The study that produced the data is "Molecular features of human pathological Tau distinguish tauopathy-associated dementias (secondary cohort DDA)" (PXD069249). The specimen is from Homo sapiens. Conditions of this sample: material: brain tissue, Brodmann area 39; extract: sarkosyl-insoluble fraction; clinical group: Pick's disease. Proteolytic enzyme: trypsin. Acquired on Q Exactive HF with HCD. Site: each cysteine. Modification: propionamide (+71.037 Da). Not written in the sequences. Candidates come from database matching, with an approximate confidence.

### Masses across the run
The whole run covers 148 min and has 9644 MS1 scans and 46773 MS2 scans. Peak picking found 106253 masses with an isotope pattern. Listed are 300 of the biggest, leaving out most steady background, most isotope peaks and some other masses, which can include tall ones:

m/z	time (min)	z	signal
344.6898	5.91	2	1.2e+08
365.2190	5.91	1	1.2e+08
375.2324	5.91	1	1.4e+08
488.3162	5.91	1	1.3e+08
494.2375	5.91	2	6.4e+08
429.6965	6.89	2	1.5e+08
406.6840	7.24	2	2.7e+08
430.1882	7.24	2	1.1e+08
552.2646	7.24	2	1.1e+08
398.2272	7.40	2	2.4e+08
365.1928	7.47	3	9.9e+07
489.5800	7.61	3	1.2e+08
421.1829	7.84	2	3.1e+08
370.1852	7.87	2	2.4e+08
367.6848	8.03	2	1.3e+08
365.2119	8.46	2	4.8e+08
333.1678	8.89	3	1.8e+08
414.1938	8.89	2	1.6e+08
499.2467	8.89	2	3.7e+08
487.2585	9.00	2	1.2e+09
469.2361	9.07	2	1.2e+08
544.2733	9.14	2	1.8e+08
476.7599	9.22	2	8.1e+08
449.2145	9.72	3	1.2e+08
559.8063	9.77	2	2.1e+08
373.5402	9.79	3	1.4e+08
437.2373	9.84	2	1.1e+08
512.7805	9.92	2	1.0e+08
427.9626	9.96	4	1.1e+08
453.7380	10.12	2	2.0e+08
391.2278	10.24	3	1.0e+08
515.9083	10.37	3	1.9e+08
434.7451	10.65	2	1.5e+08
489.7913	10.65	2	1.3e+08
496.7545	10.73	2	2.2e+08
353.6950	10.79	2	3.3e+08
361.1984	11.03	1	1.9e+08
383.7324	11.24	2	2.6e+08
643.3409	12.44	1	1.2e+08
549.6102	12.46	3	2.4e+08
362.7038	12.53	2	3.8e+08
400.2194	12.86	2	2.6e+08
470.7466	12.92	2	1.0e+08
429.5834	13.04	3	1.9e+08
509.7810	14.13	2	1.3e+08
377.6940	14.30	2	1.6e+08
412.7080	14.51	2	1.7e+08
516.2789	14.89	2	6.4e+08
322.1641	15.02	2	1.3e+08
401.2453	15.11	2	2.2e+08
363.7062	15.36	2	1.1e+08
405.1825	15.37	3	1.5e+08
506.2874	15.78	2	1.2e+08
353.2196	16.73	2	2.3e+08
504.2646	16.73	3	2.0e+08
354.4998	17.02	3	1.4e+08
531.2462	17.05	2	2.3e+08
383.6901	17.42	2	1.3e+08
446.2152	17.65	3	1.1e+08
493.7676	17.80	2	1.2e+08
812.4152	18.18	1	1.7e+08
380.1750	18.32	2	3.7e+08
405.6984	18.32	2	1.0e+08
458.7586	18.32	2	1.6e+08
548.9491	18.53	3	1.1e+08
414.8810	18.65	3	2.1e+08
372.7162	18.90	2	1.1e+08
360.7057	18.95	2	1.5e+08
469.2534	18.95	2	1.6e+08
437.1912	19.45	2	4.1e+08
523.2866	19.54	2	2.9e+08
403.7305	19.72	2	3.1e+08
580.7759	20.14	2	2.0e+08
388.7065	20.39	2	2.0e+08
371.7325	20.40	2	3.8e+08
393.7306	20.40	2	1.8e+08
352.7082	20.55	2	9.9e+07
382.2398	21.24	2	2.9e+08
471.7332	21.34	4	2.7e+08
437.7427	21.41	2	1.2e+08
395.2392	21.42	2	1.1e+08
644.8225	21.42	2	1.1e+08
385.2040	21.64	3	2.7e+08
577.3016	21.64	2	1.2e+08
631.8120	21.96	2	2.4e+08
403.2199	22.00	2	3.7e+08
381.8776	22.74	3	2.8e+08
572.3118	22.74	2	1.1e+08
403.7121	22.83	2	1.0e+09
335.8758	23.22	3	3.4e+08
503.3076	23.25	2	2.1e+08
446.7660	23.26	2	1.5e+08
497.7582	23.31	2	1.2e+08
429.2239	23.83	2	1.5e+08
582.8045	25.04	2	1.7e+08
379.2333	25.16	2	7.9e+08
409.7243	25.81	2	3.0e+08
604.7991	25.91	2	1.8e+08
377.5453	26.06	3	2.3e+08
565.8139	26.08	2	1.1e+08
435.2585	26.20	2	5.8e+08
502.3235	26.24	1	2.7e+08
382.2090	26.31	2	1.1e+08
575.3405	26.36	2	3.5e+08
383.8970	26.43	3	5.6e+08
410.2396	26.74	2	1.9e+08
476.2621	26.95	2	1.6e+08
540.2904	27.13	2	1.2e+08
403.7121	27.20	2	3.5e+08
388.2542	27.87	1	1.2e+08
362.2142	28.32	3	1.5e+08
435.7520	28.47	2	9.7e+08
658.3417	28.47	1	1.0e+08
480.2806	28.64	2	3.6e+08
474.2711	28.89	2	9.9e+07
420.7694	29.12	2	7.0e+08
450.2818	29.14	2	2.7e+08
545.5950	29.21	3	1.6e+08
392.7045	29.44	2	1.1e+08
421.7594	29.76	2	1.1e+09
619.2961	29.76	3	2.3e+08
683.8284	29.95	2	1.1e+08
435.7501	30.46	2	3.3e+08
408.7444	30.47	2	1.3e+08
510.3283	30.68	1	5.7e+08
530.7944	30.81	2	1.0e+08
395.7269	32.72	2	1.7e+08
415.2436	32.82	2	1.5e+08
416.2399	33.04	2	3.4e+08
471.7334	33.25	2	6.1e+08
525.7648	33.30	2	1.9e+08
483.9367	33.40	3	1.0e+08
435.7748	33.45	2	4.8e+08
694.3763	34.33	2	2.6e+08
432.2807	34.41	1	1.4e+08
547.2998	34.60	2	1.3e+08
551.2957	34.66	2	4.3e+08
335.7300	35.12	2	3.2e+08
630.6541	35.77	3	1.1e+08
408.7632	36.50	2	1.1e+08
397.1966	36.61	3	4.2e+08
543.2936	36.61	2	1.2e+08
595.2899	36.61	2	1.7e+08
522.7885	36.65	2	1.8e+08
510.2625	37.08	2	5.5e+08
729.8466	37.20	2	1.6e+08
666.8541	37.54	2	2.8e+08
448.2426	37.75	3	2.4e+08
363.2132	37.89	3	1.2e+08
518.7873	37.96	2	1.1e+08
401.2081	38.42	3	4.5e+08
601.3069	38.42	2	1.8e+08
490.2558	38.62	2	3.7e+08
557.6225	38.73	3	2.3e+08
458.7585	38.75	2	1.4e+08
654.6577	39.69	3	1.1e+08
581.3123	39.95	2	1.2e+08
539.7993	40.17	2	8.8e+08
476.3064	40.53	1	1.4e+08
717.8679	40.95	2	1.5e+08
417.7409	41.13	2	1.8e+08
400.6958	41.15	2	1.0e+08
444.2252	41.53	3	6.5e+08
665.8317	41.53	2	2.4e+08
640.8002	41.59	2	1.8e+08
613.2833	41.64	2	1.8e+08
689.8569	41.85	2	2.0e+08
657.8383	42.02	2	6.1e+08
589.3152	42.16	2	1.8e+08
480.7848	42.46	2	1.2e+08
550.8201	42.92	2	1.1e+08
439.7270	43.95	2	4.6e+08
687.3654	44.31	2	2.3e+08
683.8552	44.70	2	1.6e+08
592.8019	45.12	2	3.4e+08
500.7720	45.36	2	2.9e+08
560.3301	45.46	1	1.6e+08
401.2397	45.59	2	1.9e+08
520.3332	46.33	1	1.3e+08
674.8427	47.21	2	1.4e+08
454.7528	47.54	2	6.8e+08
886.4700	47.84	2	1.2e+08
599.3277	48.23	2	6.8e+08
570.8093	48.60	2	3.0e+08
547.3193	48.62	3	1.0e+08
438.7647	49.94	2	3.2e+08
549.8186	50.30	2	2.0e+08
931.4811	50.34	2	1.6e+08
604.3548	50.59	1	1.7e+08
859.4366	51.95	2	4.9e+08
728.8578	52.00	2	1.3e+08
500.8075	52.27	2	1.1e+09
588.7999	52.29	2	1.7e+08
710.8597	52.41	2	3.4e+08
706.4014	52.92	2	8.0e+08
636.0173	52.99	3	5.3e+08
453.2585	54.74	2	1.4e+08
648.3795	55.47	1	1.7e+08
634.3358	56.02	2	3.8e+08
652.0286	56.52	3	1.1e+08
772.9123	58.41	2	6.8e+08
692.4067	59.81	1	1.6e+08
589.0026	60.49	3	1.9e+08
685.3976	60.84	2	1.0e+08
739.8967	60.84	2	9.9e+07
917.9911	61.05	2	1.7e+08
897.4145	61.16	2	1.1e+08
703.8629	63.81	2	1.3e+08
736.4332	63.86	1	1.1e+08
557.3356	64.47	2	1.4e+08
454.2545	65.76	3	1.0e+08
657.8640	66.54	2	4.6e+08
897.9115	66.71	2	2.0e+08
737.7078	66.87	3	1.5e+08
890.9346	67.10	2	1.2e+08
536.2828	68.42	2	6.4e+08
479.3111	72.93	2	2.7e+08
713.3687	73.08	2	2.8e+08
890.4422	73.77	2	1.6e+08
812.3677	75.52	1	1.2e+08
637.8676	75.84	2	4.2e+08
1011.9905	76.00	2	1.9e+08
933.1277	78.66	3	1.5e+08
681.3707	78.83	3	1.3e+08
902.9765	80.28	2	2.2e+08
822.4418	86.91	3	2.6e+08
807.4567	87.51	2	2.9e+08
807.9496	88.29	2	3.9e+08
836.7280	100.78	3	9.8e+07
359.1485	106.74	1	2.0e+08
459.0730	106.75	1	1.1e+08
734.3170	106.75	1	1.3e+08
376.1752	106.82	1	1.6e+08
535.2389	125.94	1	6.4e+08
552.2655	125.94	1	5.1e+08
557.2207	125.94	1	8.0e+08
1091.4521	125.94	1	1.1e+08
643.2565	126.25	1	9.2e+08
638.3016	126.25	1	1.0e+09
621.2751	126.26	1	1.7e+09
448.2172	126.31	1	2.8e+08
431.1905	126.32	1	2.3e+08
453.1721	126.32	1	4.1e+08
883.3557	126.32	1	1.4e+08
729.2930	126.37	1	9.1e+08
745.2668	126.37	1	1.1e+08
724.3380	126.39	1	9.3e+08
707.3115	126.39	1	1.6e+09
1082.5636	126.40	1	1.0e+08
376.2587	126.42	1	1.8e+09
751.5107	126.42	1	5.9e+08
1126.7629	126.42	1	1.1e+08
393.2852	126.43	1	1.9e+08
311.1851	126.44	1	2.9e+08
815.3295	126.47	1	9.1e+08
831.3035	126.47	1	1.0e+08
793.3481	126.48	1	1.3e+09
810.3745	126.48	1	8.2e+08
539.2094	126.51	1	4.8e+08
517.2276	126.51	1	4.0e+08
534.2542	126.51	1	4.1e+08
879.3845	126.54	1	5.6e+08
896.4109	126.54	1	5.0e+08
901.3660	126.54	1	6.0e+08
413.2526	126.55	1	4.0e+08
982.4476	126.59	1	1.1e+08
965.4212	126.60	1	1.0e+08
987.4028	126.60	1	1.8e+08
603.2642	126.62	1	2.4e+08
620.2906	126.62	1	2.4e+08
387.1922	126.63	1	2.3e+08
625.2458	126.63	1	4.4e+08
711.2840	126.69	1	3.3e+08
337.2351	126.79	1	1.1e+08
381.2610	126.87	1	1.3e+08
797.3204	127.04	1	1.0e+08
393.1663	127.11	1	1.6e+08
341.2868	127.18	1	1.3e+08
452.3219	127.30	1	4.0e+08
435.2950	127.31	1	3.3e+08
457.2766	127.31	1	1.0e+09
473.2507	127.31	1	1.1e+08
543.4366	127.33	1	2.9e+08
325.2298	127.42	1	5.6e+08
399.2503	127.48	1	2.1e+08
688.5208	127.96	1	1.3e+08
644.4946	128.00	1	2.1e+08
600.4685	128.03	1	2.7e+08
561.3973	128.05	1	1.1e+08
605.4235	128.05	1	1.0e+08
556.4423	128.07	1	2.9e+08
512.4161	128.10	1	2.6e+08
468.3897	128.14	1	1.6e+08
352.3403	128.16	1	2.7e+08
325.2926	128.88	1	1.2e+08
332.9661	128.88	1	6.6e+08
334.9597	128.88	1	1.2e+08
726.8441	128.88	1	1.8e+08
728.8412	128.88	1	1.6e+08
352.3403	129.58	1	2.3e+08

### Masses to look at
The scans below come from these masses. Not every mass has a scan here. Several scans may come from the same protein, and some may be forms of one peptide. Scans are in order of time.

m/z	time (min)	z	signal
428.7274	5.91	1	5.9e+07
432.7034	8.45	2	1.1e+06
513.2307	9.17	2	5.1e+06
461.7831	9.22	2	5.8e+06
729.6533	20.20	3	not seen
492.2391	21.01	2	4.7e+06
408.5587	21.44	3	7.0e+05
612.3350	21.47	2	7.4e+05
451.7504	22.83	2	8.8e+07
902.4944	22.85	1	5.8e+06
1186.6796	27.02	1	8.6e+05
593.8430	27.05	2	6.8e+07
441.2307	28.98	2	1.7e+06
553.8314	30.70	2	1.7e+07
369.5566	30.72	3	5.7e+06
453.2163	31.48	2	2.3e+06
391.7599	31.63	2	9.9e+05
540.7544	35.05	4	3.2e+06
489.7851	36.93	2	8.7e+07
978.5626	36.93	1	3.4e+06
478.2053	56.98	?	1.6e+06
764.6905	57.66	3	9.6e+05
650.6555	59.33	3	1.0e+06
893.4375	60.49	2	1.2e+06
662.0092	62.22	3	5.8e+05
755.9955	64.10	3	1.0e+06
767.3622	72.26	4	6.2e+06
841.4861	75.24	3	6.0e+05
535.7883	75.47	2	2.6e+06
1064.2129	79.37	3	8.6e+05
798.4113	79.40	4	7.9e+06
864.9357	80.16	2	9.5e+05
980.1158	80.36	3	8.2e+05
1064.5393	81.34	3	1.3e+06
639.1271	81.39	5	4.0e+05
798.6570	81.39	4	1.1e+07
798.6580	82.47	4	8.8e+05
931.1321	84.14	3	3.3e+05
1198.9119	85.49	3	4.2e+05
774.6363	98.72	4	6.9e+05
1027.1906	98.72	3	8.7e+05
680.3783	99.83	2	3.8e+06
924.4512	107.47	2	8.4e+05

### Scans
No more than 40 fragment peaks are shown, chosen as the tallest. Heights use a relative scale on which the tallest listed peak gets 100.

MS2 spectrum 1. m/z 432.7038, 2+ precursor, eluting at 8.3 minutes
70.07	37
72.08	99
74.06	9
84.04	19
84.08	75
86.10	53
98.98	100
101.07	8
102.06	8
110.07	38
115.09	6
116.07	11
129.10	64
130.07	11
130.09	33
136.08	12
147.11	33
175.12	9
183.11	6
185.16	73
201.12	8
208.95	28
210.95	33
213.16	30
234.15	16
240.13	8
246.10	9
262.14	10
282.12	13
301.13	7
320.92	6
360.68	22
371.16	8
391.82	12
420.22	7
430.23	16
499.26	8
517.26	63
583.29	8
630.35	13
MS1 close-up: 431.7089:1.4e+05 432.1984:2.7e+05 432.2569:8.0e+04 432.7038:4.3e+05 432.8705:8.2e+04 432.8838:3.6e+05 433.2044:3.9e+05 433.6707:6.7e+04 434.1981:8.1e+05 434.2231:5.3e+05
What each peak is:
147.11 y1
234.15 y2
420.22 y3
583.29 y4
360.68 y5++
282.12 b3
129.10 y1-H2O
130.09 y1-NH3
84.08 Imm-K-NH3
110.07 Imm-H
136.08 Imm-Y
Putative peptide: GSHYWSK
Estimated confidence: confident, 98%

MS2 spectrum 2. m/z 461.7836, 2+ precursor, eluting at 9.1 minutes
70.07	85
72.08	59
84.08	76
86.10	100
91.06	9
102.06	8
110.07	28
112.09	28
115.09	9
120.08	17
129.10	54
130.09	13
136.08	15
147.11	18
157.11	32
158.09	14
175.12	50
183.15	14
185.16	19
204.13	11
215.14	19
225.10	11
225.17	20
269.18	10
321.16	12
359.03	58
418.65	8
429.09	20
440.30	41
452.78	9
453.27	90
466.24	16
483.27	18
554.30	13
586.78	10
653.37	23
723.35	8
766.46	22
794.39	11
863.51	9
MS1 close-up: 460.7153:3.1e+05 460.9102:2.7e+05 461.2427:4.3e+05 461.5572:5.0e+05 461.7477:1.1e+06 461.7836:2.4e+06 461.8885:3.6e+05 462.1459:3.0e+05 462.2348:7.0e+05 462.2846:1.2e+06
What each peak is:
175.12 y1
483.27 y5
554.30 y6
653.37 y7
766.46 y8
440.30 b4
269.18 b5++
157.11 y1-H2O
158.09 y1-NH3
466.24 y5-NH3
452.78 p-H2O++
453.27 p-NH3++
70.07 Imm-P
72.08 Imm-V
86.10 Imm-L/I
112.09 Imm-R-NH3
Putative peptide: RIVAPPGGR
Estimated confidence: confident, 99%

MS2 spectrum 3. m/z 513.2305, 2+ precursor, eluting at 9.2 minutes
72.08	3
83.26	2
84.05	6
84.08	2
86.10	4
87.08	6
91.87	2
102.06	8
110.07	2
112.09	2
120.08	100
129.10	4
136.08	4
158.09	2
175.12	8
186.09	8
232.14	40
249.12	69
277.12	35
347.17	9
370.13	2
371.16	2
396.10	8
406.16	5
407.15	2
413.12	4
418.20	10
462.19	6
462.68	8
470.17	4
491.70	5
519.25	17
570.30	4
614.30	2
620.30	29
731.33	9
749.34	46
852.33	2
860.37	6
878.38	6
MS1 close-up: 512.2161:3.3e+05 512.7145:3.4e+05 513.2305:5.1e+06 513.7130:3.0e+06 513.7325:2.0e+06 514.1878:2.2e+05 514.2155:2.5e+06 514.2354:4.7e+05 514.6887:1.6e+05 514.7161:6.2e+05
What each peak is:
175.12 y1
232.14 y2
347.17 y3
418.20 y4
519.25 y5
620.30 y6
749.34 y7
878.38 y8
277.12 b2
406.16 b3
158.09 y1-NH3
731.33 y7-H2O
860.37 y8-H2O
249.12 a2
84.05 Imm-E-H2O
102.06 Imm-E
112.09 Imm-R-NH3
120.08 Imm-F
Putative peptide: FEETTADGR
Estimated confidence: confident, 99%

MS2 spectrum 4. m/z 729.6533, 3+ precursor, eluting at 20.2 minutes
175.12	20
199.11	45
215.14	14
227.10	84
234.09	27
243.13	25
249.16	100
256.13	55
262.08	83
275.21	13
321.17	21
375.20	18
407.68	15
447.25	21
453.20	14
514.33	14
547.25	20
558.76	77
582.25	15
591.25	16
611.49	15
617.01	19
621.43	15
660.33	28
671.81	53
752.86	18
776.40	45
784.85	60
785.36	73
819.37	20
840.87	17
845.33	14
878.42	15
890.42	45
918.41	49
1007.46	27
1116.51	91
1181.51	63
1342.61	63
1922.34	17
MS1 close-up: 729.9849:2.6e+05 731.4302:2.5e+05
What each peak is:
275.21 y2
447.25 y4
890.42 y9
1116.51 y11
558.76 y11++
1342.61 y13
671.81 y13++
784.85 y15++
262.08 b2
845.33 b7
840.87 y16-NH3++
234.09 a2
453.20 EPEP internal
785.36 y15++ 13C
Putative peptide: SCVEEPEPEPEAAEGDGDKK
Estimated confidence: probable, 90%

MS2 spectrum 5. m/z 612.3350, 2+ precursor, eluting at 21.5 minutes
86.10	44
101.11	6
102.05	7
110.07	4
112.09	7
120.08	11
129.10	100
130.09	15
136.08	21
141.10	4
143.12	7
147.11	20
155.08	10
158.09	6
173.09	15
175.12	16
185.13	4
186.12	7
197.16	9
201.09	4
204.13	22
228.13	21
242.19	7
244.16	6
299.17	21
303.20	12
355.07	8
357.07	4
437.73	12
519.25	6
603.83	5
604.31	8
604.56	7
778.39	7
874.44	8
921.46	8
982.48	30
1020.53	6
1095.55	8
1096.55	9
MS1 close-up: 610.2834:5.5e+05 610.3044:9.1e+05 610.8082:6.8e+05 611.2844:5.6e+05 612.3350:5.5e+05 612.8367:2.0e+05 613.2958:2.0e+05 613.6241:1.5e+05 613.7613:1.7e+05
What each peak is:
147.11 y1
204.13 y2
303.20 y3
778.39 y8
982.48 y10
242.19 b2
921.46 b9
1020.53 b10
129.10 y1-H2O
130.09 y1-NH3
186.12 y2-H2O
101.11 a1
86.10 Imm-L/I
102.05 Imm-E
120.08 Imm-F
Putative peptide: KIGFTGSTEVGK
Estimated confidence: confident, 99%

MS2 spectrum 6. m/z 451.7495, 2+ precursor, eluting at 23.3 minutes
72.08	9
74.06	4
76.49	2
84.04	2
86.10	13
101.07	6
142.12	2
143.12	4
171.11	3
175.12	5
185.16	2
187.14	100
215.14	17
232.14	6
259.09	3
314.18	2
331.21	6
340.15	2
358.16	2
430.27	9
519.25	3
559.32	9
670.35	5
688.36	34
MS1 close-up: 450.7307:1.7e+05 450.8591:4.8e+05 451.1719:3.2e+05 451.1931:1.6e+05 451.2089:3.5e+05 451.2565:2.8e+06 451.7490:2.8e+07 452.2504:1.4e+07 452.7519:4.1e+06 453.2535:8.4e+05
What each peak is:
175.12 y1
232.14 y2
331.21 y3
430.27 y4
559.32 y5
688.36 y6
215.14 b2
314.18 y3-NH3
670.35 y6-H2O
74.06 a1
187.14 a2
259.09 EE internal
340.15 EEV-H2O internal
358.16 EEV internal
72.08 Imm-V
84.04 Imm-E-H2O
86.10 Imm-L/I
Putative peptide: TIEEVVGR
Estimated confidence: confident, 99%

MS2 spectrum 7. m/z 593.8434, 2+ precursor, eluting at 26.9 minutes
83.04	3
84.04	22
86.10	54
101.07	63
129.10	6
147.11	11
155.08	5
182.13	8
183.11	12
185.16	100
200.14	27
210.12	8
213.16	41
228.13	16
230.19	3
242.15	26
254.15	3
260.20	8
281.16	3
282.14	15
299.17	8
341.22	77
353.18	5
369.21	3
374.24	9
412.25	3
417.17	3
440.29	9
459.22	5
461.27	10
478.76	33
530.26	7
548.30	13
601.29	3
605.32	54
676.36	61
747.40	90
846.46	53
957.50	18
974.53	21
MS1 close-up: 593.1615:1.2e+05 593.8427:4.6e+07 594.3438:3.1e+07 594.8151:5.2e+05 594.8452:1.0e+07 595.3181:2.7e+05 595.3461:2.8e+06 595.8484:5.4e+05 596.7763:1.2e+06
What each peak is:
147.11 y1
260.20 y2
374.24 y3
461.27 y4
548.30 y5
605.32 y6
676.36 y7
747.40 y8
846.46 y9
974.53 y10
213.16 b2
341.22 b3
440.29 b4
129.10 y1-H2O
957.50 y10-NH3
478.76 y10-H2O++
185.16 a2
200.14 QV-CO internal
228.13 QV internal
242.15 IQ internal
299.17 QVA internal
412.25 IQVA internal
84.04 Imm-Q-NH3
86.10 Imm-L/I
101.07 Imm-Q
Putative peptide: VIQVAAGSSNLK
Estimated confidence: confident, 99%

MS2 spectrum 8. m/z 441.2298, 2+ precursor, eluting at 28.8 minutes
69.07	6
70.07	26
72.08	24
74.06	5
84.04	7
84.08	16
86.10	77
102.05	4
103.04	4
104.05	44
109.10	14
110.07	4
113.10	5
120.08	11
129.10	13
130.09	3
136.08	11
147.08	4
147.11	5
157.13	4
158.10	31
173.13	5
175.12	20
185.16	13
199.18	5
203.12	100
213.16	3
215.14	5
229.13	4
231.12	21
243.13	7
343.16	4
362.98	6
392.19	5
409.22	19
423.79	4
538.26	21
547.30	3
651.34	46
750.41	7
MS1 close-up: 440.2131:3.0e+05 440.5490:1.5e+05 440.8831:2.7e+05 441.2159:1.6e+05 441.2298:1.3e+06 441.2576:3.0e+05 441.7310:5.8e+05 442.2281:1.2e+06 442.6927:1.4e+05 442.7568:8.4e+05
What each peak is:
175.12 y1
409.22 y3
538.26 y4
651.34 y5
750.41 y6
231.12 b2
229.13 y2-NH3
392.19 y3-NH3
203.12 a2
185.16 VI-CO internal
213.16 VI internal
215.14 IE-CO internal
243.13 IE internal
72.08 Imm-V
84.04 Imm-E-H2O
86.10 Imm-L/I
102.05 Imm-E
104.05 Imm-M
136.08 Imm-Y
Putative peptide: MVIEYAR
Estimated confidence: confident, 99%

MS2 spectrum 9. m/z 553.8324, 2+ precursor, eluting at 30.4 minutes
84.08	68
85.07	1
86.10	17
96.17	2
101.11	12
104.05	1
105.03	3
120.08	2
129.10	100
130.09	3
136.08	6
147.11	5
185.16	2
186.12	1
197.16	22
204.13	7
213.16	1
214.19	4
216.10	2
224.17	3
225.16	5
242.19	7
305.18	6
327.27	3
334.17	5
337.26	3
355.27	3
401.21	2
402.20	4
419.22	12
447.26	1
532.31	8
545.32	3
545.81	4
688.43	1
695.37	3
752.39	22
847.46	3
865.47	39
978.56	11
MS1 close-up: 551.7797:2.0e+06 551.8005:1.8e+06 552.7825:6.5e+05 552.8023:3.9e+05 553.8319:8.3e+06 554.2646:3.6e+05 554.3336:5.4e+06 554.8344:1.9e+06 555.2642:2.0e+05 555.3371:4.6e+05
What each peak is:
147.11 y1
204.13 y2
305.18 y3
419.22 y4
532.31 y5
695.37 y6
752.39 y7
865.47 y8
978.56 y9
242.19 b2
355.27 b3
688.43 b6
129.10 y1-H2O
130.09 y1-NH3
186.12 y2-H2O
401.21 y4-H2O
402.20 y4-NH3
847.46 y8-H2O
224.17 b2-H2O
225.16 b2-NH3
337.26 b3-H2O
101.11 a1
214.19 a2
327.27 a3
545.32 p-NH3++
216.10 NT internal
334.17 LGY internal
447.26 ILGY internal
84.08 Imm-K-NH3
86.10 Imm-L/I
136.08 Imm-Y
Putative peptide: KILGYINTGK
Estimated confidence: confident, 99%

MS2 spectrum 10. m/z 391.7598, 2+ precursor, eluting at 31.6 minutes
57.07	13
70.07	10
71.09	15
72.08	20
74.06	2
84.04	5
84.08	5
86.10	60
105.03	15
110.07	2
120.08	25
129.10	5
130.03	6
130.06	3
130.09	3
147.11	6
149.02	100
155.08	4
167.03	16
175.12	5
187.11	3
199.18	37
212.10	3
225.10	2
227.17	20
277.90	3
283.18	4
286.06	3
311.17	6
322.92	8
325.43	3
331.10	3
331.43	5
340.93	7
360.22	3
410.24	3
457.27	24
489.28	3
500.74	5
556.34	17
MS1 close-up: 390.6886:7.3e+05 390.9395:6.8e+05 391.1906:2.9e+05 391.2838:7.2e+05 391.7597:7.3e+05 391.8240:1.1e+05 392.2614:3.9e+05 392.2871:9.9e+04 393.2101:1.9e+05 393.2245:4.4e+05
What each peak is:
147.11 y1
360.22 y4
457.27 y5
556.34 y6
227.17 b2
129.10 y1-H2O
130.09 y1-NH3
199.18 a2
155.08 PG internal
212.10 PGG internal
311.17 VPGG internal
70.07 Imm-P
72.08 Imm-V
84.08 Imm-K-NH3
86.10 Imm-L/I
Putative peptide: LIVPGGVK
Estimated confidence: confident, 98%

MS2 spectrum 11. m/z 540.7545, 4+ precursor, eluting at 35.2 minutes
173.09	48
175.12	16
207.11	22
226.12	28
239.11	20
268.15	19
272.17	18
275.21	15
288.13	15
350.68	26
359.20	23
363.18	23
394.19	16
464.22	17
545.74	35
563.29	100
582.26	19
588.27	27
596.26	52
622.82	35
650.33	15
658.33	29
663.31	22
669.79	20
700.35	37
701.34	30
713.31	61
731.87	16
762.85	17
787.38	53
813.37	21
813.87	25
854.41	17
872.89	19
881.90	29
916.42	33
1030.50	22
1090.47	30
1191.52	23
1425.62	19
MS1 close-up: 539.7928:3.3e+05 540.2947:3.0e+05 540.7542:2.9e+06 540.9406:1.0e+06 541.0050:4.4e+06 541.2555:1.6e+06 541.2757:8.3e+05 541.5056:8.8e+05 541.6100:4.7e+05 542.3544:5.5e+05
What each peak is:
175.12 y1
272.17 y2
359.20 y3
563.29 y5
700.35 y6
350.68 y6++
787.38 y7
394.19 y7++
916.42 y8
1090.47 y9
545.74 y9++
1191.52 y10
596.26 y10++
669.79 y11++
1425.62 y12
713.31 y12++
762.85 y13++
813.37 y14++
881.90 y15++
588.27 y15+++
663.31 y17+++
173.09 b2
872.89 y15-H2O++
226.12 PQ internal
239.11 HT internal
363.18 PQH internal
464.22 TPQH internal
650.33 PQHTVS internal
813.87 y14++ 13C
Putative peptide: ATPQHTVSFTCESHGFSPR
Estimated confidence: confident, 99%

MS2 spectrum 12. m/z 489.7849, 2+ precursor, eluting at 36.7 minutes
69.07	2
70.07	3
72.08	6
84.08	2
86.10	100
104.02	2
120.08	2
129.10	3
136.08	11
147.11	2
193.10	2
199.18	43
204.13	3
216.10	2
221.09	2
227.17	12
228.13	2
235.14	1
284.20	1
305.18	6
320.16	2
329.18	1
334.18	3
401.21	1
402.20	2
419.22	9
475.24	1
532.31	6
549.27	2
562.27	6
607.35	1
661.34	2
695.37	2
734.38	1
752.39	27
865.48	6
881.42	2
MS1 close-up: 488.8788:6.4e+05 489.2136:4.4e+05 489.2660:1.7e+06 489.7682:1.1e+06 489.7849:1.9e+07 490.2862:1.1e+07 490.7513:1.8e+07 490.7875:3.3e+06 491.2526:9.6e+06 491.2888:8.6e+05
Relative to scan 9, this peptide measures about 128.10 Da lighter. Shared peaks include scan 9's y1, y2, y3, y4, y5, y6, y7 and y8. Moved by the same mass: that scan's b3 to 227.17 (b2 here).
What each peak is:
147.11 y1
204.13 y2
305.18 y3
419.22 y4
532.31 y5
695.37 y6
752.39 y7
865.48 y8
227.17 b2
284.20 b3
129.10 y1-H2O
401.21 y4-H2O
402.20 y4-NH3
734.38 y7-H2O
199.18 a2
193.10 GY-CO internal
216.10 NT internal
221.09 GY internal
228.13 IN internal
329.18 INT internal
334.18 LGY internal
84.08 Imm-K-NH3
86.10 Imm-L/I
136.08 Imm-Y
Putative peptide: ILGYINTGK
Estimated confidence: confident, 99%
Likely co-fragmented peptide: VGYVSGWGR (2+, m/z 490.75): b3 320.16, y4 475.24, y5 562.27, y6 661.34, y8 881.42

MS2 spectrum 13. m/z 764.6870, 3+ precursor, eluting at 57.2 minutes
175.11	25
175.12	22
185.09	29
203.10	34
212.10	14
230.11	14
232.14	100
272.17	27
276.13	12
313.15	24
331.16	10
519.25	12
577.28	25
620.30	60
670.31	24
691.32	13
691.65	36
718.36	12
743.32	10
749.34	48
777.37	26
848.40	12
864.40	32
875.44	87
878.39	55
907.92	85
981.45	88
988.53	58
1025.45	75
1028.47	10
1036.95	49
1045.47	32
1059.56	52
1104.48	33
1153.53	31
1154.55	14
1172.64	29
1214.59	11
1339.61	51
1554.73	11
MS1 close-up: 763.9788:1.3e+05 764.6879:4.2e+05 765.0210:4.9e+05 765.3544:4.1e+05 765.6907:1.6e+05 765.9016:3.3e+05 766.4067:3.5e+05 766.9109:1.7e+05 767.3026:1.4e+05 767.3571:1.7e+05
Compared with scan 3, the neutral mass is about 1266.59 Da heavier. Recurring here: that scan's y1, y2, y5, y6, y7 and y8.
What each peak is:
175.12 y1
232.14 y2
519.25 y5
620.30 y6
749.34 y7
878.39 y8
1025.45 y9
1153.53 y10
577.28 y10++
1339.61 y12
670.31 y12++
777.37 y14++
864.40 y15++
907.92 y16++
981.45 y17++
1045.47 y18++
203.10 b2
331.16 b3
1036.95 y18-NH3++
185.09 b2-H2O
313.15 b3-H2O
175.11 a2
212.10 TQ-H2O internal
230.11 TQ internal
276.13 QF internal
Putative peptide: TTQFSCTLGEKFEETTADGR
Estimated confidence: confident, 99%

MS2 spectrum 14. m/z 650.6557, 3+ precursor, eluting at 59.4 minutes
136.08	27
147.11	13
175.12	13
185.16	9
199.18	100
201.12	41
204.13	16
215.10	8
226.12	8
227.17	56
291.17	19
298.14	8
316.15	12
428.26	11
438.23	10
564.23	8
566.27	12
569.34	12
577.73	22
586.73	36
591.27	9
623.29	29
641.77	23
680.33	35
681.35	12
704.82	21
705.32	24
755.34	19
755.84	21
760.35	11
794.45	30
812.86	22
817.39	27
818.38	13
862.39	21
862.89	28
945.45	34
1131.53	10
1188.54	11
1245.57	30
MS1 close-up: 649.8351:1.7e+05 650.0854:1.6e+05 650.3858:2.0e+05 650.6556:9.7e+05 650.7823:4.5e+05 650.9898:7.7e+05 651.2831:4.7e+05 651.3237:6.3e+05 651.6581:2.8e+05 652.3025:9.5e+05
What each peak is:
147.11 y1
204.13 y2
291.17 y3
438.23 y4
680.33 y8
817.39 y9
945.45 y11
1131.53 y12
566.27 y12++
1188.54 y13
1245.57 y14
623.29 y14++
704.82 y15++
755.34 y16++
812.86 y17++
862.39 y18++
227.17 b2
199.18 a2
215.10 VD internal
298.14 VDT-H2O internal
316.15 VDT internal
136.08 Imm-Y
705.32 y15++ 13C
755.84 y16++ 13C
862.89 y18++ 13C
Putative peptide: IIVDTYGGWGAHGGGAFSGK
Estimated confidence: confident, 99%

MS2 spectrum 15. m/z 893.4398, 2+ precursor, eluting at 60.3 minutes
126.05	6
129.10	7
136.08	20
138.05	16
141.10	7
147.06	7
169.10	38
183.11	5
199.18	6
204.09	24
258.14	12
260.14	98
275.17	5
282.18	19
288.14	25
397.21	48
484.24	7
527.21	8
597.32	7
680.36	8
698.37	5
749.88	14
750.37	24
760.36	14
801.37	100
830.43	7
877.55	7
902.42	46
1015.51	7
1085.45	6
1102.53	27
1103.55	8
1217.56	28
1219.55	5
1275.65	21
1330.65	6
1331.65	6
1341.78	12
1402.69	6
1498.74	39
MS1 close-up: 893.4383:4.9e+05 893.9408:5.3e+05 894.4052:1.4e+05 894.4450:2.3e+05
What each peak is:
275.17 y2
801.37 y7
902.42 y8
1015.51 y9
1102.53 y10
1217.56 y11
1330.65 y12
1498.74 y14
749.88 y14++
288.14 b2
129.10 y1-H2O
258.14 y2-NH3
147.06 a1
260.14 a2
141.10 PA-CO internal
169.10 PA internal
282.18 IPA internal
397.21 PALD internal
484.24 PALDS internal
527.21 PANED internal
597.32 PALDSL internal
750.37 y14++ 13C
1331.65 y12 13C
Putative peptide: CIPALDSLTPANEDQK
Estimated confidence: confident, 99%

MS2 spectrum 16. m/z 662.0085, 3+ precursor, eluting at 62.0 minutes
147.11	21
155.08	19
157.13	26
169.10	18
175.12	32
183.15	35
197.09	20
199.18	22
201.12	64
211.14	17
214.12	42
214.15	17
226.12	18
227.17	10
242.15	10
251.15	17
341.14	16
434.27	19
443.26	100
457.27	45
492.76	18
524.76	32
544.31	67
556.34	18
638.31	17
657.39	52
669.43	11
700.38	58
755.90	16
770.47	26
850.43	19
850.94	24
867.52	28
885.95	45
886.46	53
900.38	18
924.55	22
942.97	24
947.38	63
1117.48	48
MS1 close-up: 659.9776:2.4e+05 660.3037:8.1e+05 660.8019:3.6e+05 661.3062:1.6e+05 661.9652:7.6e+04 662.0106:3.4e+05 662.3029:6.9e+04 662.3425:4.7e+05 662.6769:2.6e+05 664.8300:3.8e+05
What each peak is:
147.11 y1
443.26 y4
544.31 y5
657.39 y6
770.47 y7
867.52 y8
434.27 y8++
924.55 y9
700.38 y14++
850.43 y17++
885.95 y18++
942.97 y19++
214.12 b2
947.38 b10
1117.48 b12
201.12 y2-NH3
755.90 y15-NH3++
197.09 b2-NH3
155.08 PG internal
183.15 PL-CO internal
199.18 LI-CO internal
211.14 PL internal
226.12 QP internal
227.17 LI internal
341.14 DQP internal
850.94 y17++ 13C
886.46 y18++ 13C
Putative peptide: VNAGDQPGADLGPLITPQAK, carrying a sodium ion in place of a proton (+21.982 Da) at an undetermined site
Estimated confidence: probable, 90%

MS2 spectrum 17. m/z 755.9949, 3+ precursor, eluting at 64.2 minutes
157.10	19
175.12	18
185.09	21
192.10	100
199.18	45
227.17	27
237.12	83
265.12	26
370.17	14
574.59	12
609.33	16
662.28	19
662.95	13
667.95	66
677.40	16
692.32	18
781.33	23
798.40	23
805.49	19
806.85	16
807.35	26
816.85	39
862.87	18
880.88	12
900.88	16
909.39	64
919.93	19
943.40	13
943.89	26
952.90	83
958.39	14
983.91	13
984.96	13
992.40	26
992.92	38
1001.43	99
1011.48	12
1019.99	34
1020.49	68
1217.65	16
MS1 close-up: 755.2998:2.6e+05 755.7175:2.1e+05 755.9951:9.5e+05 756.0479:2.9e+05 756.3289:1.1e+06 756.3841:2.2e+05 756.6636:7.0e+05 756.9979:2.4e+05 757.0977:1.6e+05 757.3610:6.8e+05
What each peak is:
781.33 y15++
816.85 y16++
880.88 y17++
909.39 y18++
952.90 y19++
1001.43 y20++
667.95 y20+++
265.12 b2
900.88 y18-NH3++
943.89 y19-H2O++
992.92 y20-NH3++
237.12 a2
157.10 PS-CO internal
185.09 PS internal
370.17 PSGQ internal
Putative peptide: YTPSGQAGAAASESLFVSNHAY + a calcium ion in place of two protons (+37.947 Da) (site open)
Estimated confidence: unlikely, 30%
Could also be: something else - likely, 70%

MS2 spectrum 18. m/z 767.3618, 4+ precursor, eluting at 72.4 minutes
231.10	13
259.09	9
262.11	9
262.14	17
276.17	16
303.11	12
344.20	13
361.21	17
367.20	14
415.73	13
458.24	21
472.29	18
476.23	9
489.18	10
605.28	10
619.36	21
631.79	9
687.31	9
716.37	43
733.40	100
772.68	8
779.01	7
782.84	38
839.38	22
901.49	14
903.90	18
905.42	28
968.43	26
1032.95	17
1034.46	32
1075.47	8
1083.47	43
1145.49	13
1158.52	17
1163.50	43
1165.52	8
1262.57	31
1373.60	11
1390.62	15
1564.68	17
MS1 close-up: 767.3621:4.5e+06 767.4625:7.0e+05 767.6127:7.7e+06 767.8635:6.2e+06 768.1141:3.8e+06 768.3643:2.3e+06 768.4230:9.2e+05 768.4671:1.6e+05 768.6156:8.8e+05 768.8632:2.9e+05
What each peak is:
262.14 y2
361.21 y3
476.23 y4
605.28 y5
905.42 y8
1034.46 y9
1163.50 y10
1262.57 y11
631.79 y11++
1390.62 y12
1564.68 y13
782.84 y13++
839.38 y14++
903.90 y15++
968.43 y16++
1032.95 y17++
1083.47 y18++
276.17 b2
472.29 b4
619.36 b5
733.40 b6
367.20 b6++
415.73 b7++
901.49 b8
1145.49 y10-H2O
1373.60 y12-NH3
687.31 y12-NH3++
716.37 b6-NH3
1158.52 b20-H2O++
231.10 TE internal
259.09 EE internal
303.11 CQ internal
344.20 FPV internal
458.24 PVFN internal
489.18 TEEE internal
Putative peptide: KFPVFNPATEEELCQVEEGDKEDVDK
Estimated confidence: confident, 99%

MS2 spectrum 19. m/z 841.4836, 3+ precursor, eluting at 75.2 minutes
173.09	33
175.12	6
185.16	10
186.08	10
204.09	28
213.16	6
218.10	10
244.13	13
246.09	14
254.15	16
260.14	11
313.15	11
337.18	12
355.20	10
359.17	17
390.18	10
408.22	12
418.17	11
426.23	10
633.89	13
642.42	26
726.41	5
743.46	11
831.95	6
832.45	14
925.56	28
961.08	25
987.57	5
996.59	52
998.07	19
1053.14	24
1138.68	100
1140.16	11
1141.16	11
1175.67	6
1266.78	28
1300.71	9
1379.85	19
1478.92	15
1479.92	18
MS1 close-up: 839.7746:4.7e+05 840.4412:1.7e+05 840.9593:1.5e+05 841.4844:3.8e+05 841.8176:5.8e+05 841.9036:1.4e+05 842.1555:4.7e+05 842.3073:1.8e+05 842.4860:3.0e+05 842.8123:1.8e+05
What each peak is:
642.42 y6
743.46 y7
1138.68 y11
1266.78 y12
633.89 y12++
1379.85 y13
1478.92 y14
925.56 y18++
961.08 y19++
996.59 y20++
1053.14 y21++
1140.16 y22++
1175.67 y23++
173.09 b2
244.13 b3
418.17 b4
987.57 y20-H2O++
831.95 b17-H2O++
832.45 b17-NH3++
390.18 a4
185.16 VI-CO internal
213.16 VI internal
218.10 AC-CO internal
246.09 AC internal
359.17 ACL internal
426.23 QVTP internal
1479.92 y14 13C
Putative peptide: TAACLAAGNTVVIKPAQVTPLTALK
Estimated confidence: confident, 99%

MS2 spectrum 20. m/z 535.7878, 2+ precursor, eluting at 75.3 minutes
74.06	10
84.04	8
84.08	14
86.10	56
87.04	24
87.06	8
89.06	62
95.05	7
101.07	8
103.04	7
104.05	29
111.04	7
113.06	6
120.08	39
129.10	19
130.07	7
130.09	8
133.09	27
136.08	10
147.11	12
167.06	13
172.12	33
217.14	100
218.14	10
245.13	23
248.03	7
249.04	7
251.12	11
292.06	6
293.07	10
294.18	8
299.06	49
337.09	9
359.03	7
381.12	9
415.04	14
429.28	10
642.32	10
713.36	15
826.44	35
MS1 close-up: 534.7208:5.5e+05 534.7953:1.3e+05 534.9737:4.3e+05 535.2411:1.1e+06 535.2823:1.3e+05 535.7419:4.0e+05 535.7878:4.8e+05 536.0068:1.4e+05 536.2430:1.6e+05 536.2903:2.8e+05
What each peak is:
147.11 y1
294.18 y2
642.32 y5
713.36 y6
826.44 y7
245.13 b2
129.10 y1-H2O
130.09 y1-NH3
217.14 a2
84.08 Imm-K-NH3
86.10 Imm-L/I
87.06 Imm-N
104.05 Imm-M
120.08 Imm-F
Putative peptide: MILASNFFK
Estimated confidence: confident, 99%

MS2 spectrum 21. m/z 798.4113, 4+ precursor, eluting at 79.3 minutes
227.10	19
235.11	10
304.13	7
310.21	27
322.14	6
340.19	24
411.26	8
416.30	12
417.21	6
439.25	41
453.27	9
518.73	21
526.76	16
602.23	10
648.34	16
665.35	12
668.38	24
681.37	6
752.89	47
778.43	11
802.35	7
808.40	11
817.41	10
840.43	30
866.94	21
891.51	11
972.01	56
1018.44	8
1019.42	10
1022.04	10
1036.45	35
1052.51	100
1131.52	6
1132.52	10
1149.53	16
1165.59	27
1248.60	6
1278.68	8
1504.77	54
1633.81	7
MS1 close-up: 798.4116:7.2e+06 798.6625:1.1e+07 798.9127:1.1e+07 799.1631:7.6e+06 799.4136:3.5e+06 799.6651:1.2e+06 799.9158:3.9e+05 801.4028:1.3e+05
What each peak is:
416.30 y3
668.38 y5
840.43 y7
1052.51 y9
526.76 y9++
1165.59 y10
1278.68 y11
1504.77 y13
752.89 y13++
1633.81 y14
817.41 y14++
866.94 y15++
972.01 y17++
648.34 y17+++
235.11 b2
322.14 b3
1036.45 b9
1149.53 b10
1248.60 b11
808.40 y14-H2O++
304.13 b3-H2O
417.21 b4-H2O
1018.44 b9-H2O
1019.42 b9-NH3
1131.52 b10-H2O
227.10 EP internal
310.21 IVP internal
340.19 PEI internal
439.25 PIVE internal
453.27 PEIL internal
665.35 PIVEPE internal
Putative peptide: YASICQQNGIVPIVEPEILPDGDHDLKR
Estimated confidence: confident, 99%

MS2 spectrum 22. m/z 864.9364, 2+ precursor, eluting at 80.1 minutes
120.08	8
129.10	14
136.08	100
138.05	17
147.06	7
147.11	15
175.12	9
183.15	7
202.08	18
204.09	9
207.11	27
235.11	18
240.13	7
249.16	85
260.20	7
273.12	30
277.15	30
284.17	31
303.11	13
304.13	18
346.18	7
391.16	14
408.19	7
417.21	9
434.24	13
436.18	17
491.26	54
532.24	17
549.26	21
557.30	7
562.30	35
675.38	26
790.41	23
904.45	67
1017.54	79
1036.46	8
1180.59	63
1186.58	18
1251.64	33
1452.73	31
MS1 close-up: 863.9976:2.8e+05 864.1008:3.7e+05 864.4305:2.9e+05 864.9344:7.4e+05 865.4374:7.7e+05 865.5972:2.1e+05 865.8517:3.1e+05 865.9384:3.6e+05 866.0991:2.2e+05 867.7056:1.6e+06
What each peak is:
147.11 y1
260.20 y2
434.24 y3
491.26 y4
562.30 y5
675.38 y6
790.41 y7
904.45 y8
1017.54 y9
1180.59 y10
1251.64 y11
1452.73 y13
277.15 b2
549.26 b5
129.10 y1-H2O
417.21 y3-NH3
346.18 b3-H2O
532.24 b5-NH3
1036.46 b9-H2O
249.16 a2
202.08 SN internal
207.11 AY-CO internal
235.11 AY internal
273.12 SNA internal
303.11 AGC internal
436.18 YSNA internal
136.08 Imm-Y
Putative peptide: LYSNAYLNDLAGCIK
Estimated confidence: confident, 99%

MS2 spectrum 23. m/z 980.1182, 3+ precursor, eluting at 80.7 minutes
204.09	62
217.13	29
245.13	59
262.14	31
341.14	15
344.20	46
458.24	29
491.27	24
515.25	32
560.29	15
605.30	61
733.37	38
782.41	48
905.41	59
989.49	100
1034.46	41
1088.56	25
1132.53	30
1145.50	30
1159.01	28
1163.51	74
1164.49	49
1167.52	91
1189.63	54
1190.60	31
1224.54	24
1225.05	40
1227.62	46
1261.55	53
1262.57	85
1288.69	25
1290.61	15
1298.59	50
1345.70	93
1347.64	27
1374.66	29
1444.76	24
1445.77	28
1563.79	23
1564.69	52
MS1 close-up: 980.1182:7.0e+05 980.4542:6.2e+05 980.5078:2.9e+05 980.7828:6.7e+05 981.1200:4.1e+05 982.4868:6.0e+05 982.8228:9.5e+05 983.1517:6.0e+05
Against scan 18, this peptide measures about 128.09 Da lighter. Recurring here: that scan's y2, y8, y9, y10, y11 and y13. Shifted by that mass: that scan's b4 to 344.20 (b3 here), b5 to 491.27 (b4 here), b6 to 605.30 (b5 here).
What each peak is:
262.14 y2
733.37 y6
905.41 y8
1034.46 y9
1163.51 y10
1262.57 y11
1564.69 y13
1224.54 y21++
245.13 b2
344.20 b3
491.27 b4
605.30 b5
1132.53 b10
1261.55 b11
1374.66 b12
1167.52 b20++
1145.50 y10-H2O
1159.01 b20-NH3++
217.13 a2
458.24 PVFN internal
1225.05 y21++ 13C
Putative peptide: FPVFNPATEEELCQVEEGDKEDVDK
Estimated confidence: confident, 98%

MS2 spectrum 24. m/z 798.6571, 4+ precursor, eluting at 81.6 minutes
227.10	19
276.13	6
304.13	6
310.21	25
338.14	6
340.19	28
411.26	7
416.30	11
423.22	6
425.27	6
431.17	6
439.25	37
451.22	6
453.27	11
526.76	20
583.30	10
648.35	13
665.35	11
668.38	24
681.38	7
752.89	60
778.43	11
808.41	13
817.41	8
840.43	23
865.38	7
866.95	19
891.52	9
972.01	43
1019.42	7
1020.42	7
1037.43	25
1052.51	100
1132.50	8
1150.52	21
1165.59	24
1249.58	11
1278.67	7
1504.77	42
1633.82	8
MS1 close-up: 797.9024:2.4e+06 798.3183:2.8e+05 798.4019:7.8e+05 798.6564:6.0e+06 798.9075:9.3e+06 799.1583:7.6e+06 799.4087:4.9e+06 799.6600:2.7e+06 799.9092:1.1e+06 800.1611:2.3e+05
Against scan 21, the neutral mass is about 0.98 Da heavier. Shared peaks include scan 21's y11, y13, y13++, y14, y14++, y15++, y17++ and y17+++. Moved by the same mass: scan 21's b9 to 1037.43, b10 to 1150.52, b11 to 1249.58.
What each peak is:
416.30 y3
668.38 y5
840.43 y7
1052.51 y9
526.76 y9++
1165.59 y10
583.30 y10++
1278.67 y11
1504.77 y13
752.89 y13++
1633.82 y14
817.41 y14++
866.95 y15++
972.01 y17++
648.35 y17+++
865.38 b7
1037.43 b9
1150.52 b10
1249.58 b11
808.41 y14-H2O++
304.13 b3-H2O
1019.42 b9-H2O
1132.50 b10-H2O
227.10 EP internal
310.21 IVP internal
340.19 PEI internal
431.17 CQQ internal
439.25 PIVE internal
453.27 PEIL internal
665.35 PIVEPE internal
1020.42 b9-H2O 13C
Putative peptide: YASICQQN(deam)GIVPIVEPEILPDGDHDLKR
Estimated confidence: probable, 85%
Could also be: something else - unlikely, 15%

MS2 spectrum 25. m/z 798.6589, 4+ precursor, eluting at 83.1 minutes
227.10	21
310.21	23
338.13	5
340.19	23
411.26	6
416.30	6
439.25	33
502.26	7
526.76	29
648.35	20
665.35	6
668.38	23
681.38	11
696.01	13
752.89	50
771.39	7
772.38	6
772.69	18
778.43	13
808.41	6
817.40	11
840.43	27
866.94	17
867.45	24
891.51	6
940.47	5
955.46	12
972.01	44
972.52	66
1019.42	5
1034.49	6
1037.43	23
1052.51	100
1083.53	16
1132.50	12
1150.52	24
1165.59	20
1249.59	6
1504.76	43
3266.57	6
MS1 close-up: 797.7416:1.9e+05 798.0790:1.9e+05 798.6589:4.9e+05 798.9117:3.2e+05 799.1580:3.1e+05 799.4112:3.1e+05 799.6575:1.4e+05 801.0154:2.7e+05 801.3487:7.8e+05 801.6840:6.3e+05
Same precursor as scan 24. The peaks in common include that scan's y9++, y10, y13, y13++, y14++, y15++, y17++ and y17+++.
What each peak is:
416.30 y3
668.38 y5
840.43 y7
955.46 y8
1052.51 y9
526.76 y9++
1165.59 y10
1504.76 y13
752.89 y13++
502.26 y13+++
817.40 y14++
866.94 y15++
972.01 y17++
648.35 y17+++
1037.43 b9
1150.52 b10
1249.59 b11
1034.49 y9-H2O
808.41 y14-H2O++
1019.42 b9-H2O
1132.50 b10-H2O
227.10 EP internal
310.21 IVP internal
340.19 PEI internal
439.25 PIVE internal
665.35 PIVEPE internal
867.45 y15++ 13C
972.52 y17++ 13C
Putative peptide: YASICQQN(deam)GIVPIVEPEILPDGDHDLKR
Estimated confidence: probable, 85%
Could also be: something else - unlikely, 15%

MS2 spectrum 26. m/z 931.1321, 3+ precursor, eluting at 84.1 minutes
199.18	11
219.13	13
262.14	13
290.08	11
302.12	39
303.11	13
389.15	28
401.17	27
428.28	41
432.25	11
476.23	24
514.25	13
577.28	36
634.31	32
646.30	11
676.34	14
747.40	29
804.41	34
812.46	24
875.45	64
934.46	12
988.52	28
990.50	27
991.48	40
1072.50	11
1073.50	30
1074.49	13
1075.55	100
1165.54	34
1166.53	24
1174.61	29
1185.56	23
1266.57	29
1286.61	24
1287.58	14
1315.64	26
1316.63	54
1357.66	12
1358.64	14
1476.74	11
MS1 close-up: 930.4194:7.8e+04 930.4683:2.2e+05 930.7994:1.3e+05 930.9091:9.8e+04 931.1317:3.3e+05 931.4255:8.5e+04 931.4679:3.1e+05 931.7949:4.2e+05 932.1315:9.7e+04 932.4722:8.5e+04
What each peak is:
262.14 y2
476.23 y4
577.28 y5
676.34 y6
804.41 y7
875.45 y8
988.52 y9
1075.55 y10
1174.61 y11
1476.74 y13
646.30 b6
1315.64 b13
401.17 b4-H2O
514.25 b5-H2O
Putative peptide: TSETINPTDGSVICQVSLAQVTDVDK
Estimated confidence: probable, 90%

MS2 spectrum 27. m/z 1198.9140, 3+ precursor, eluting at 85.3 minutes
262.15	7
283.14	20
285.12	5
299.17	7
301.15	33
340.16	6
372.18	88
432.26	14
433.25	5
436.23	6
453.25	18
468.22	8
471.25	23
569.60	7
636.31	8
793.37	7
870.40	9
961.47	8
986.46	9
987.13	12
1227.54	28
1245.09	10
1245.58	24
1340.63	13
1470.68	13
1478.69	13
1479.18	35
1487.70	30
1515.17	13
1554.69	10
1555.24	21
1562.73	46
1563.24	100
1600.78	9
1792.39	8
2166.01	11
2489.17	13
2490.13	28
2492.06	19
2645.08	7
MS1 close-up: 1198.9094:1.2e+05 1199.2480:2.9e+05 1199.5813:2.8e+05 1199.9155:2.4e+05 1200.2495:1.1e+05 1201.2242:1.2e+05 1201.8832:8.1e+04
What each peak is:
262.15 y2
432.26 y4
1227.54 y10
1340.63 y11
1487.70 y12
1600.78 y13
2489.17 y20
1245.09 y20++
1478.69 y24++
1562.73 y26++
301.15 b3
372.18 b4
471.25 b5
1470.68 y12-NH3
283.14 b3-H2O
453.25 b5-H2O
961.47 b10-NH3
340.16 PNQ internal
468.22 PNQQ internal
1479.18 y24++ 13C
1563.24 y26++ 13C
Putative peptide: ATQAVPAPNQQPEVFCNQIFINNEWHDAVSR
Estimated confidence: probable, 90%

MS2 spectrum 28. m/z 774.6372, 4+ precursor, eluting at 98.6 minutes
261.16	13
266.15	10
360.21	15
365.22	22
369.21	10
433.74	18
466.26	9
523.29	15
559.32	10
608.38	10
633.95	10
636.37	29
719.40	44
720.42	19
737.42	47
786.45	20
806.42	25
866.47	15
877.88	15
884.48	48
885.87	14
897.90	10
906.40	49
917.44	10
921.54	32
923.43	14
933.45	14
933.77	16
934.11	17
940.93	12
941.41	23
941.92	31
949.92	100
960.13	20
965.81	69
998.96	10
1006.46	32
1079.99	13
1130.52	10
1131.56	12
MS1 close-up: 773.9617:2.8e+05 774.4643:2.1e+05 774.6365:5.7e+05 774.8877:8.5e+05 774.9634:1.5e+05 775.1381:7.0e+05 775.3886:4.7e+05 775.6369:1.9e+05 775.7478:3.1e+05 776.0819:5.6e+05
What each peak is:
261.16 y2
559.32 y5
786.45 y7
877.88 y16++
906.40 y17++
949.92 y18++
1006.46 y19++
1079.99 y20++
1130.52 y21++
466.26 b5
897.90 y17-NH3++
940.93 y18-H2O++
941.41 y18-NH3++
266.15 PPA internal
365.22 VPPA internal
369.21 PAVT internal
523.29 PPAVTG internal
941.92 y18-NH3++ 13C
Putative peptide: TVPPAVTGITFLSGGQSEEEASINLNAINK + a calcium ion in place of two protons (+37.947 Da) (site open)
Estimated confidence: possible, 40%
Could also be: something else - possible, 60%

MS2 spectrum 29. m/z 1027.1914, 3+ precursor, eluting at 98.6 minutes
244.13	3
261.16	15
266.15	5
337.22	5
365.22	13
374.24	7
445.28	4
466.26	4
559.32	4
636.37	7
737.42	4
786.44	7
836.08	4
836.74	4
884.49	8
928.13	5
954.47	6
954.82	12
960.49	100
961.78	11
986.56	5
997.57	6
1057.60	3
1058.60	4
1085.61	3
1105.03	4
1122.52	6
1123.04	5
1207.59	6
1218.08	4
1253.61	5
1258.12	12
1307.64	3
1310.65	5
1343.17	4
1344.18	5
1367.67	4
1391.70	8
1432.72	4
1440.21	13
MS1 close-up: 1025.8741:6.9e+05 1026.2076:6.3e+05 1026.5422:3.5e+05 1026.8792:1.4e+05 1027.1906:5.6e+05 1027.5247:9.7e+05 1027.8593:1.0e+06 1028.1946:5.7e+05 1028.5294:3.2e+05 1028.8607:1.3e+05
What each peak is:
261.16 y2
374.24 y3
445.28 y4
559.32 y5
786.44 y7
986.56 y9
1057.60 y10
1122.52 y21++
1207.59 y23++
1258.12 y24++
1307.64 y25++
1343.17 y26++
1391.70 y27++
928.13 y27+++
1440.21 y28++
960.49 y28+++
466.26 b5
244.13 y2-NH3
266.15 PPA internal
365.22 VPPA internal
1058.60 y10 13C
Putative peptide: TVPPAVTGITFLSGGQSEEEASINLNAINK with a sodium ion in place of a proton (+21.982 Da); the site is not settled
Estimated confidence: possible, 40%
Could also be: something else - possible, 60%

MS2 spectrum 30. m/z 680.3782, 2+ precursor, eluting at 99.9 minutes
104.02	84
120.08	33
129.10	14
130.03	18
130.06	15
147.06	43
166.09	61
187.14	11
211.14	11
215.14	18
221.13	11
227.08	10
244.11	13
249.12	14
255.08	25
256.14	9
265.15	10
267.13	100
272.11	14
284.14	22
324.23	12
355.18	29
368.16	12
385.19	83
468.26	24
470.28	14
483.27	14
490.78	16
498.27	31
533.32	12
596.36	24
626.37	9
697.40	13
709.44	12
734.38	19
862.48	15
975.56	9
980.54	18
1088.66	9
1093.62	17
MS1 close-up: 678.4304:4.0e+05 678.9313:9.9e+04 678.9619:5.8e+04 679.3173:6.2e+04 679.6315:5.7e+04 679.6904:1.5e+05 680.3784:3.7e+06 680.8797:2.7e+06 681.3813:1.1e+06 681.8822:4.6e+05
What each peak is:
166.09 y1
267.13 y2
734.38 y6
862.48 y7
975.56 y8
1088.66 y9
272.11 b2
385.19 b3
498.27 b4
626.37 b5
980.54 b8
490.78 b8++
1093.62 b9
249.12 y2-H2O
147.06 a1
244.11 a2
470.28 a4
187.14 LT-CO internal
211.14 PL internal
215.14 LT internal
256.14 PW-CO internal
284.14 PW internal
324.23 PLL internal
355.18 PWA internal
468.26 PWAL internal
483.27 KPWA internal
120.08 Imm-F
Putative peptide: CPLLKPWALTF
Estimated confidence: confident, 99%

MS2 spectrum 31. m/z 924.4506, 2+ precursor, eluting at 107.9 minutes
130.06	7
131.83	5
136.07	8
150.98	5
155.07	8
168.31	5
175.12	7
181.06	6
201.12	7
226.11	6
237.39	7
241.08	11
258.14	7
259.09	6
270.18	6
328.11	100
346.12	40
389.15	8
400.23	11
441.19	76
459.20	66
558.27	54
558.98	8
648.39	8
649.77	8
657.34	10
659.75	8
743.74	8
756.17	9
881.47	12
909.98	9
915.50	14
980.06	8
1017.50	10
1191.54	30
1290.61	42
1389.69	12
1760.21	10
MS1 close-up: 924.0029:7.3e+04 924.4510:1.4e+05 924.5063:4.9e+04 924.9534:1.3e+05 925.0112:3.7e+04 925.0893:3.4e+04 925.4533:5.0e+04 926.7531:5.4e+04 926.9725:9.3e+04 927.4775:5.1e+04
What each peak is:
1017.50 y9
1191.54 y10
1290.61 y11
1389.69 y12
259.09 b2
346.12 b3
459.20 b4
558.27 b5
657.34 b6
258.14 y2-H2O
241.08 b2-H2O
328.11 b3-H2O
441.19 b4-H2O
201.12 SL internal
389.15 VCD internal
Putative peptide: (ac)-SESLVVCDVAEDLVEK
Estimated confidence: probable, 90%

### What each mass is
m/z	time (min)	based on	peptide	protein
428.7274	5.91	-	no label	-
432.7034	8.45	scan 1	GSHYWSK	DPYSL2 (or a close relative)
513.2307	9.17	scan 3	FEETTADGR	FABP5
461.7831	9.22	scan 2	RIVAPPGGR	DPYSL2 (or a close relative)
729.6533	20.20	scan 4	SCVEEPEPEPEAAEGDGDKK	HDGF
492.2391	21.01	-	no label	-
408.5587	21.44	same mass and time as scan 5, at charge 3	KIGFTGSTEVGK	ALDH1L1
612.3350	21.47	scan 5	KIGFTGSTEVGK	ALDH1L1
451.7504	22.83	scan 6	TIEEVVGR	ALDH2
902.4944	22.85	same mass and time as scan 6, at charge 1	TIEEVVGR	ALDH2
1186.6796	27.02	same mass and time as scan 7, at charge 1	VIQVAAGSSNLK	ALDH2
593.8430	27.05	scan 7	VIQVAAGSSNLK	ALDH2
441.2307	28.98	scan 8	MVIEYAR	HEXB
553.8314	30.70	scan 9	KILGYINTGK	ALDH2
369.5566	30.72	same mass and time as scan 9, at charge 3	KILGYINTGK	ALDH2
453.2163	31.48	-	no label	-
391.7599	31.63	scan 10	LIVPGGVK	DPYSL2 (or a close relative)
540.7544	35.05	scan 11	ATPQHTVSFTCESHGFSPR	SIRPA (or a close relative)
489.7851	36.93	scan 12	ILGYINTGK	ALDH2
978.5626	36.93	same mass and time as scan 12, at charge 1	ILGYINTGK	ALDH2
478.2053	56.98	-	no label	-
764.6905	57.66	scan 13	TTQFSCTLGEKFEETTADGR	FABP5
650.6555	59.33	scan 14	IIVDTYGGWGAHGGGAFSGK	MAT2A (or a close relative)
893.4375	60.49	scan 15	CIPALDSLTPANEDQK	HSPD1
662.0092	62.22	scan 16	VNAGDQPGADLGPLITPQAK with a sodium ion in place of a proton (+21.982 Da); the site is not settled	ALDH6A1
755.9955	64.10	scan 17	YTPSGQAGAAASESLFVSNHAY + a calcium ion in place of two protons (+37.947 Da) (site open) (only a guess)	ALDOA, if the peptide is right
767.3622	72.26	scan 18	KFPVFNPATEEELCQVEEGDKEDVDK	ALDH1A1
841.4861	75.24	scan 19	TAACLAAGNTVVIKPAQVTPLTALK	ALDH1L1
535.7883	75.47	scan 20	MILASNFFK	ALDH1L1
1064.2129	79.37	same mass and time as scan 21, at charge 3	YASICQQNGIVPIVEPEILPDGDHDLKR	ALDOA (or a close relative)
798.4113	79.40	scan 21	YASICQQNGIVPIVEPEILPDGDHDLKR	ALDOA (or a close relative)
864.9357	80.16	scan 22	LYSNAYLNDLAGCIK	ALDH1A1
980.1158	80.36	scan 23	FPVFNPATEEELCQVEEGDKEDVDK	ALDH1A1
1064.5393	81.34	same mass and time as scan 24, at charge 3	YASICQQN(deam)GIVPIVEPEILPDGDHDLKR	ALDOA (or a close relative)
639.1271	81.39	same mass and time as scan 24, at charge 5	YASICQQN(deam)GIVPIVEPEILPDGDHDLKR	ALDOA (or a close relative)
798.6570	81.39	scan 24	YASICQQN(deam)GIVPIVEPEILPDGDHDLKR	ALDOA (or a close relative)
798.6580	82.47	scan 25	YASICQQN(deam)GIVPIVEPEILPDGDHDLKR	ALDOA (or a close relative)
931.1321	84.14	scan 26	TSETINPTDGSVICQVSLAQVTDVDK	ALDH1L1
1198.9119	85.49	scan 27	ATQAVPAPNQQPEVFCNQIFINNEWHDAVSR	ALDH2
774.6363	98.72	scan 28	TVPPAVTGITFLSGGQSEEEASINLNAINK and a calcium ion in place of two protons (+37.947 Da), position not fixed by the fragments (only a guess)	ALDOA, if the peptide is right
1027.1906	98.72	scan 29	TVPPAVTGITFLSGGQSEEEASINLNAINK with a sodium ion in place of a proton (+21.982 Da); the site is not settled (only a guess)	ALDOA, if the peptide is right
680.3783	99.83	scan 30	CPLLKPWALTF	ALDOA
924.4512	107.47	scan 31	(ac)-SESLVVCDVAEDLVEK	GMFB

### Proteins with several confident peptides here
- Scans 1, 2 and 10: 3 peptides of Dihydropyrimidinase-related protein 2 (DPYSL2, Q16555). These scans cover residues 49-56, 287-293 and 557-565 of its 572 residues. Each could also come from a close relative.
- Scans 3 and 13: 2 peptides of Fatty acid-binding protein 5 (FABP5, Q01469). These scans cover residues 62-81 of its 135 residues.
- Scans 5, 19, 20 and 26: 4 peptides of Cytosolic 10-formyltetrahydrofolate dehydrogenase (ALDH1L1, O75891). These scans cover residues 299-307, 438-463, 584-608 and 645-656 of its 902 residues.
- Scans 6, 7, 9, 12 and 27: 5 peptides of Aldehyde dehydrogenase, mitochondrial (ALDH2, P05091). These scans cover residues 21-51, 269-280, 369-378 and 429-436 of its 517 residues.
- Scans 18, 22 and 23: 3 peptides of Aldehyde dehydrogenase 1A1 (ALDH1A1, P00352). These scans cover residues 37-62 and 114-128 of its 501 residues.
- Scans 21, 24, 25 and 30: 2 peptides of Fructose-bisphosphate aldolase A (ALDOA, P04075). These scans cover residues 174-201 and 290-300 of its 364 residues. 1 of the peptides could also come from a close relative. Scans 17, 28 and 29 may belong here too.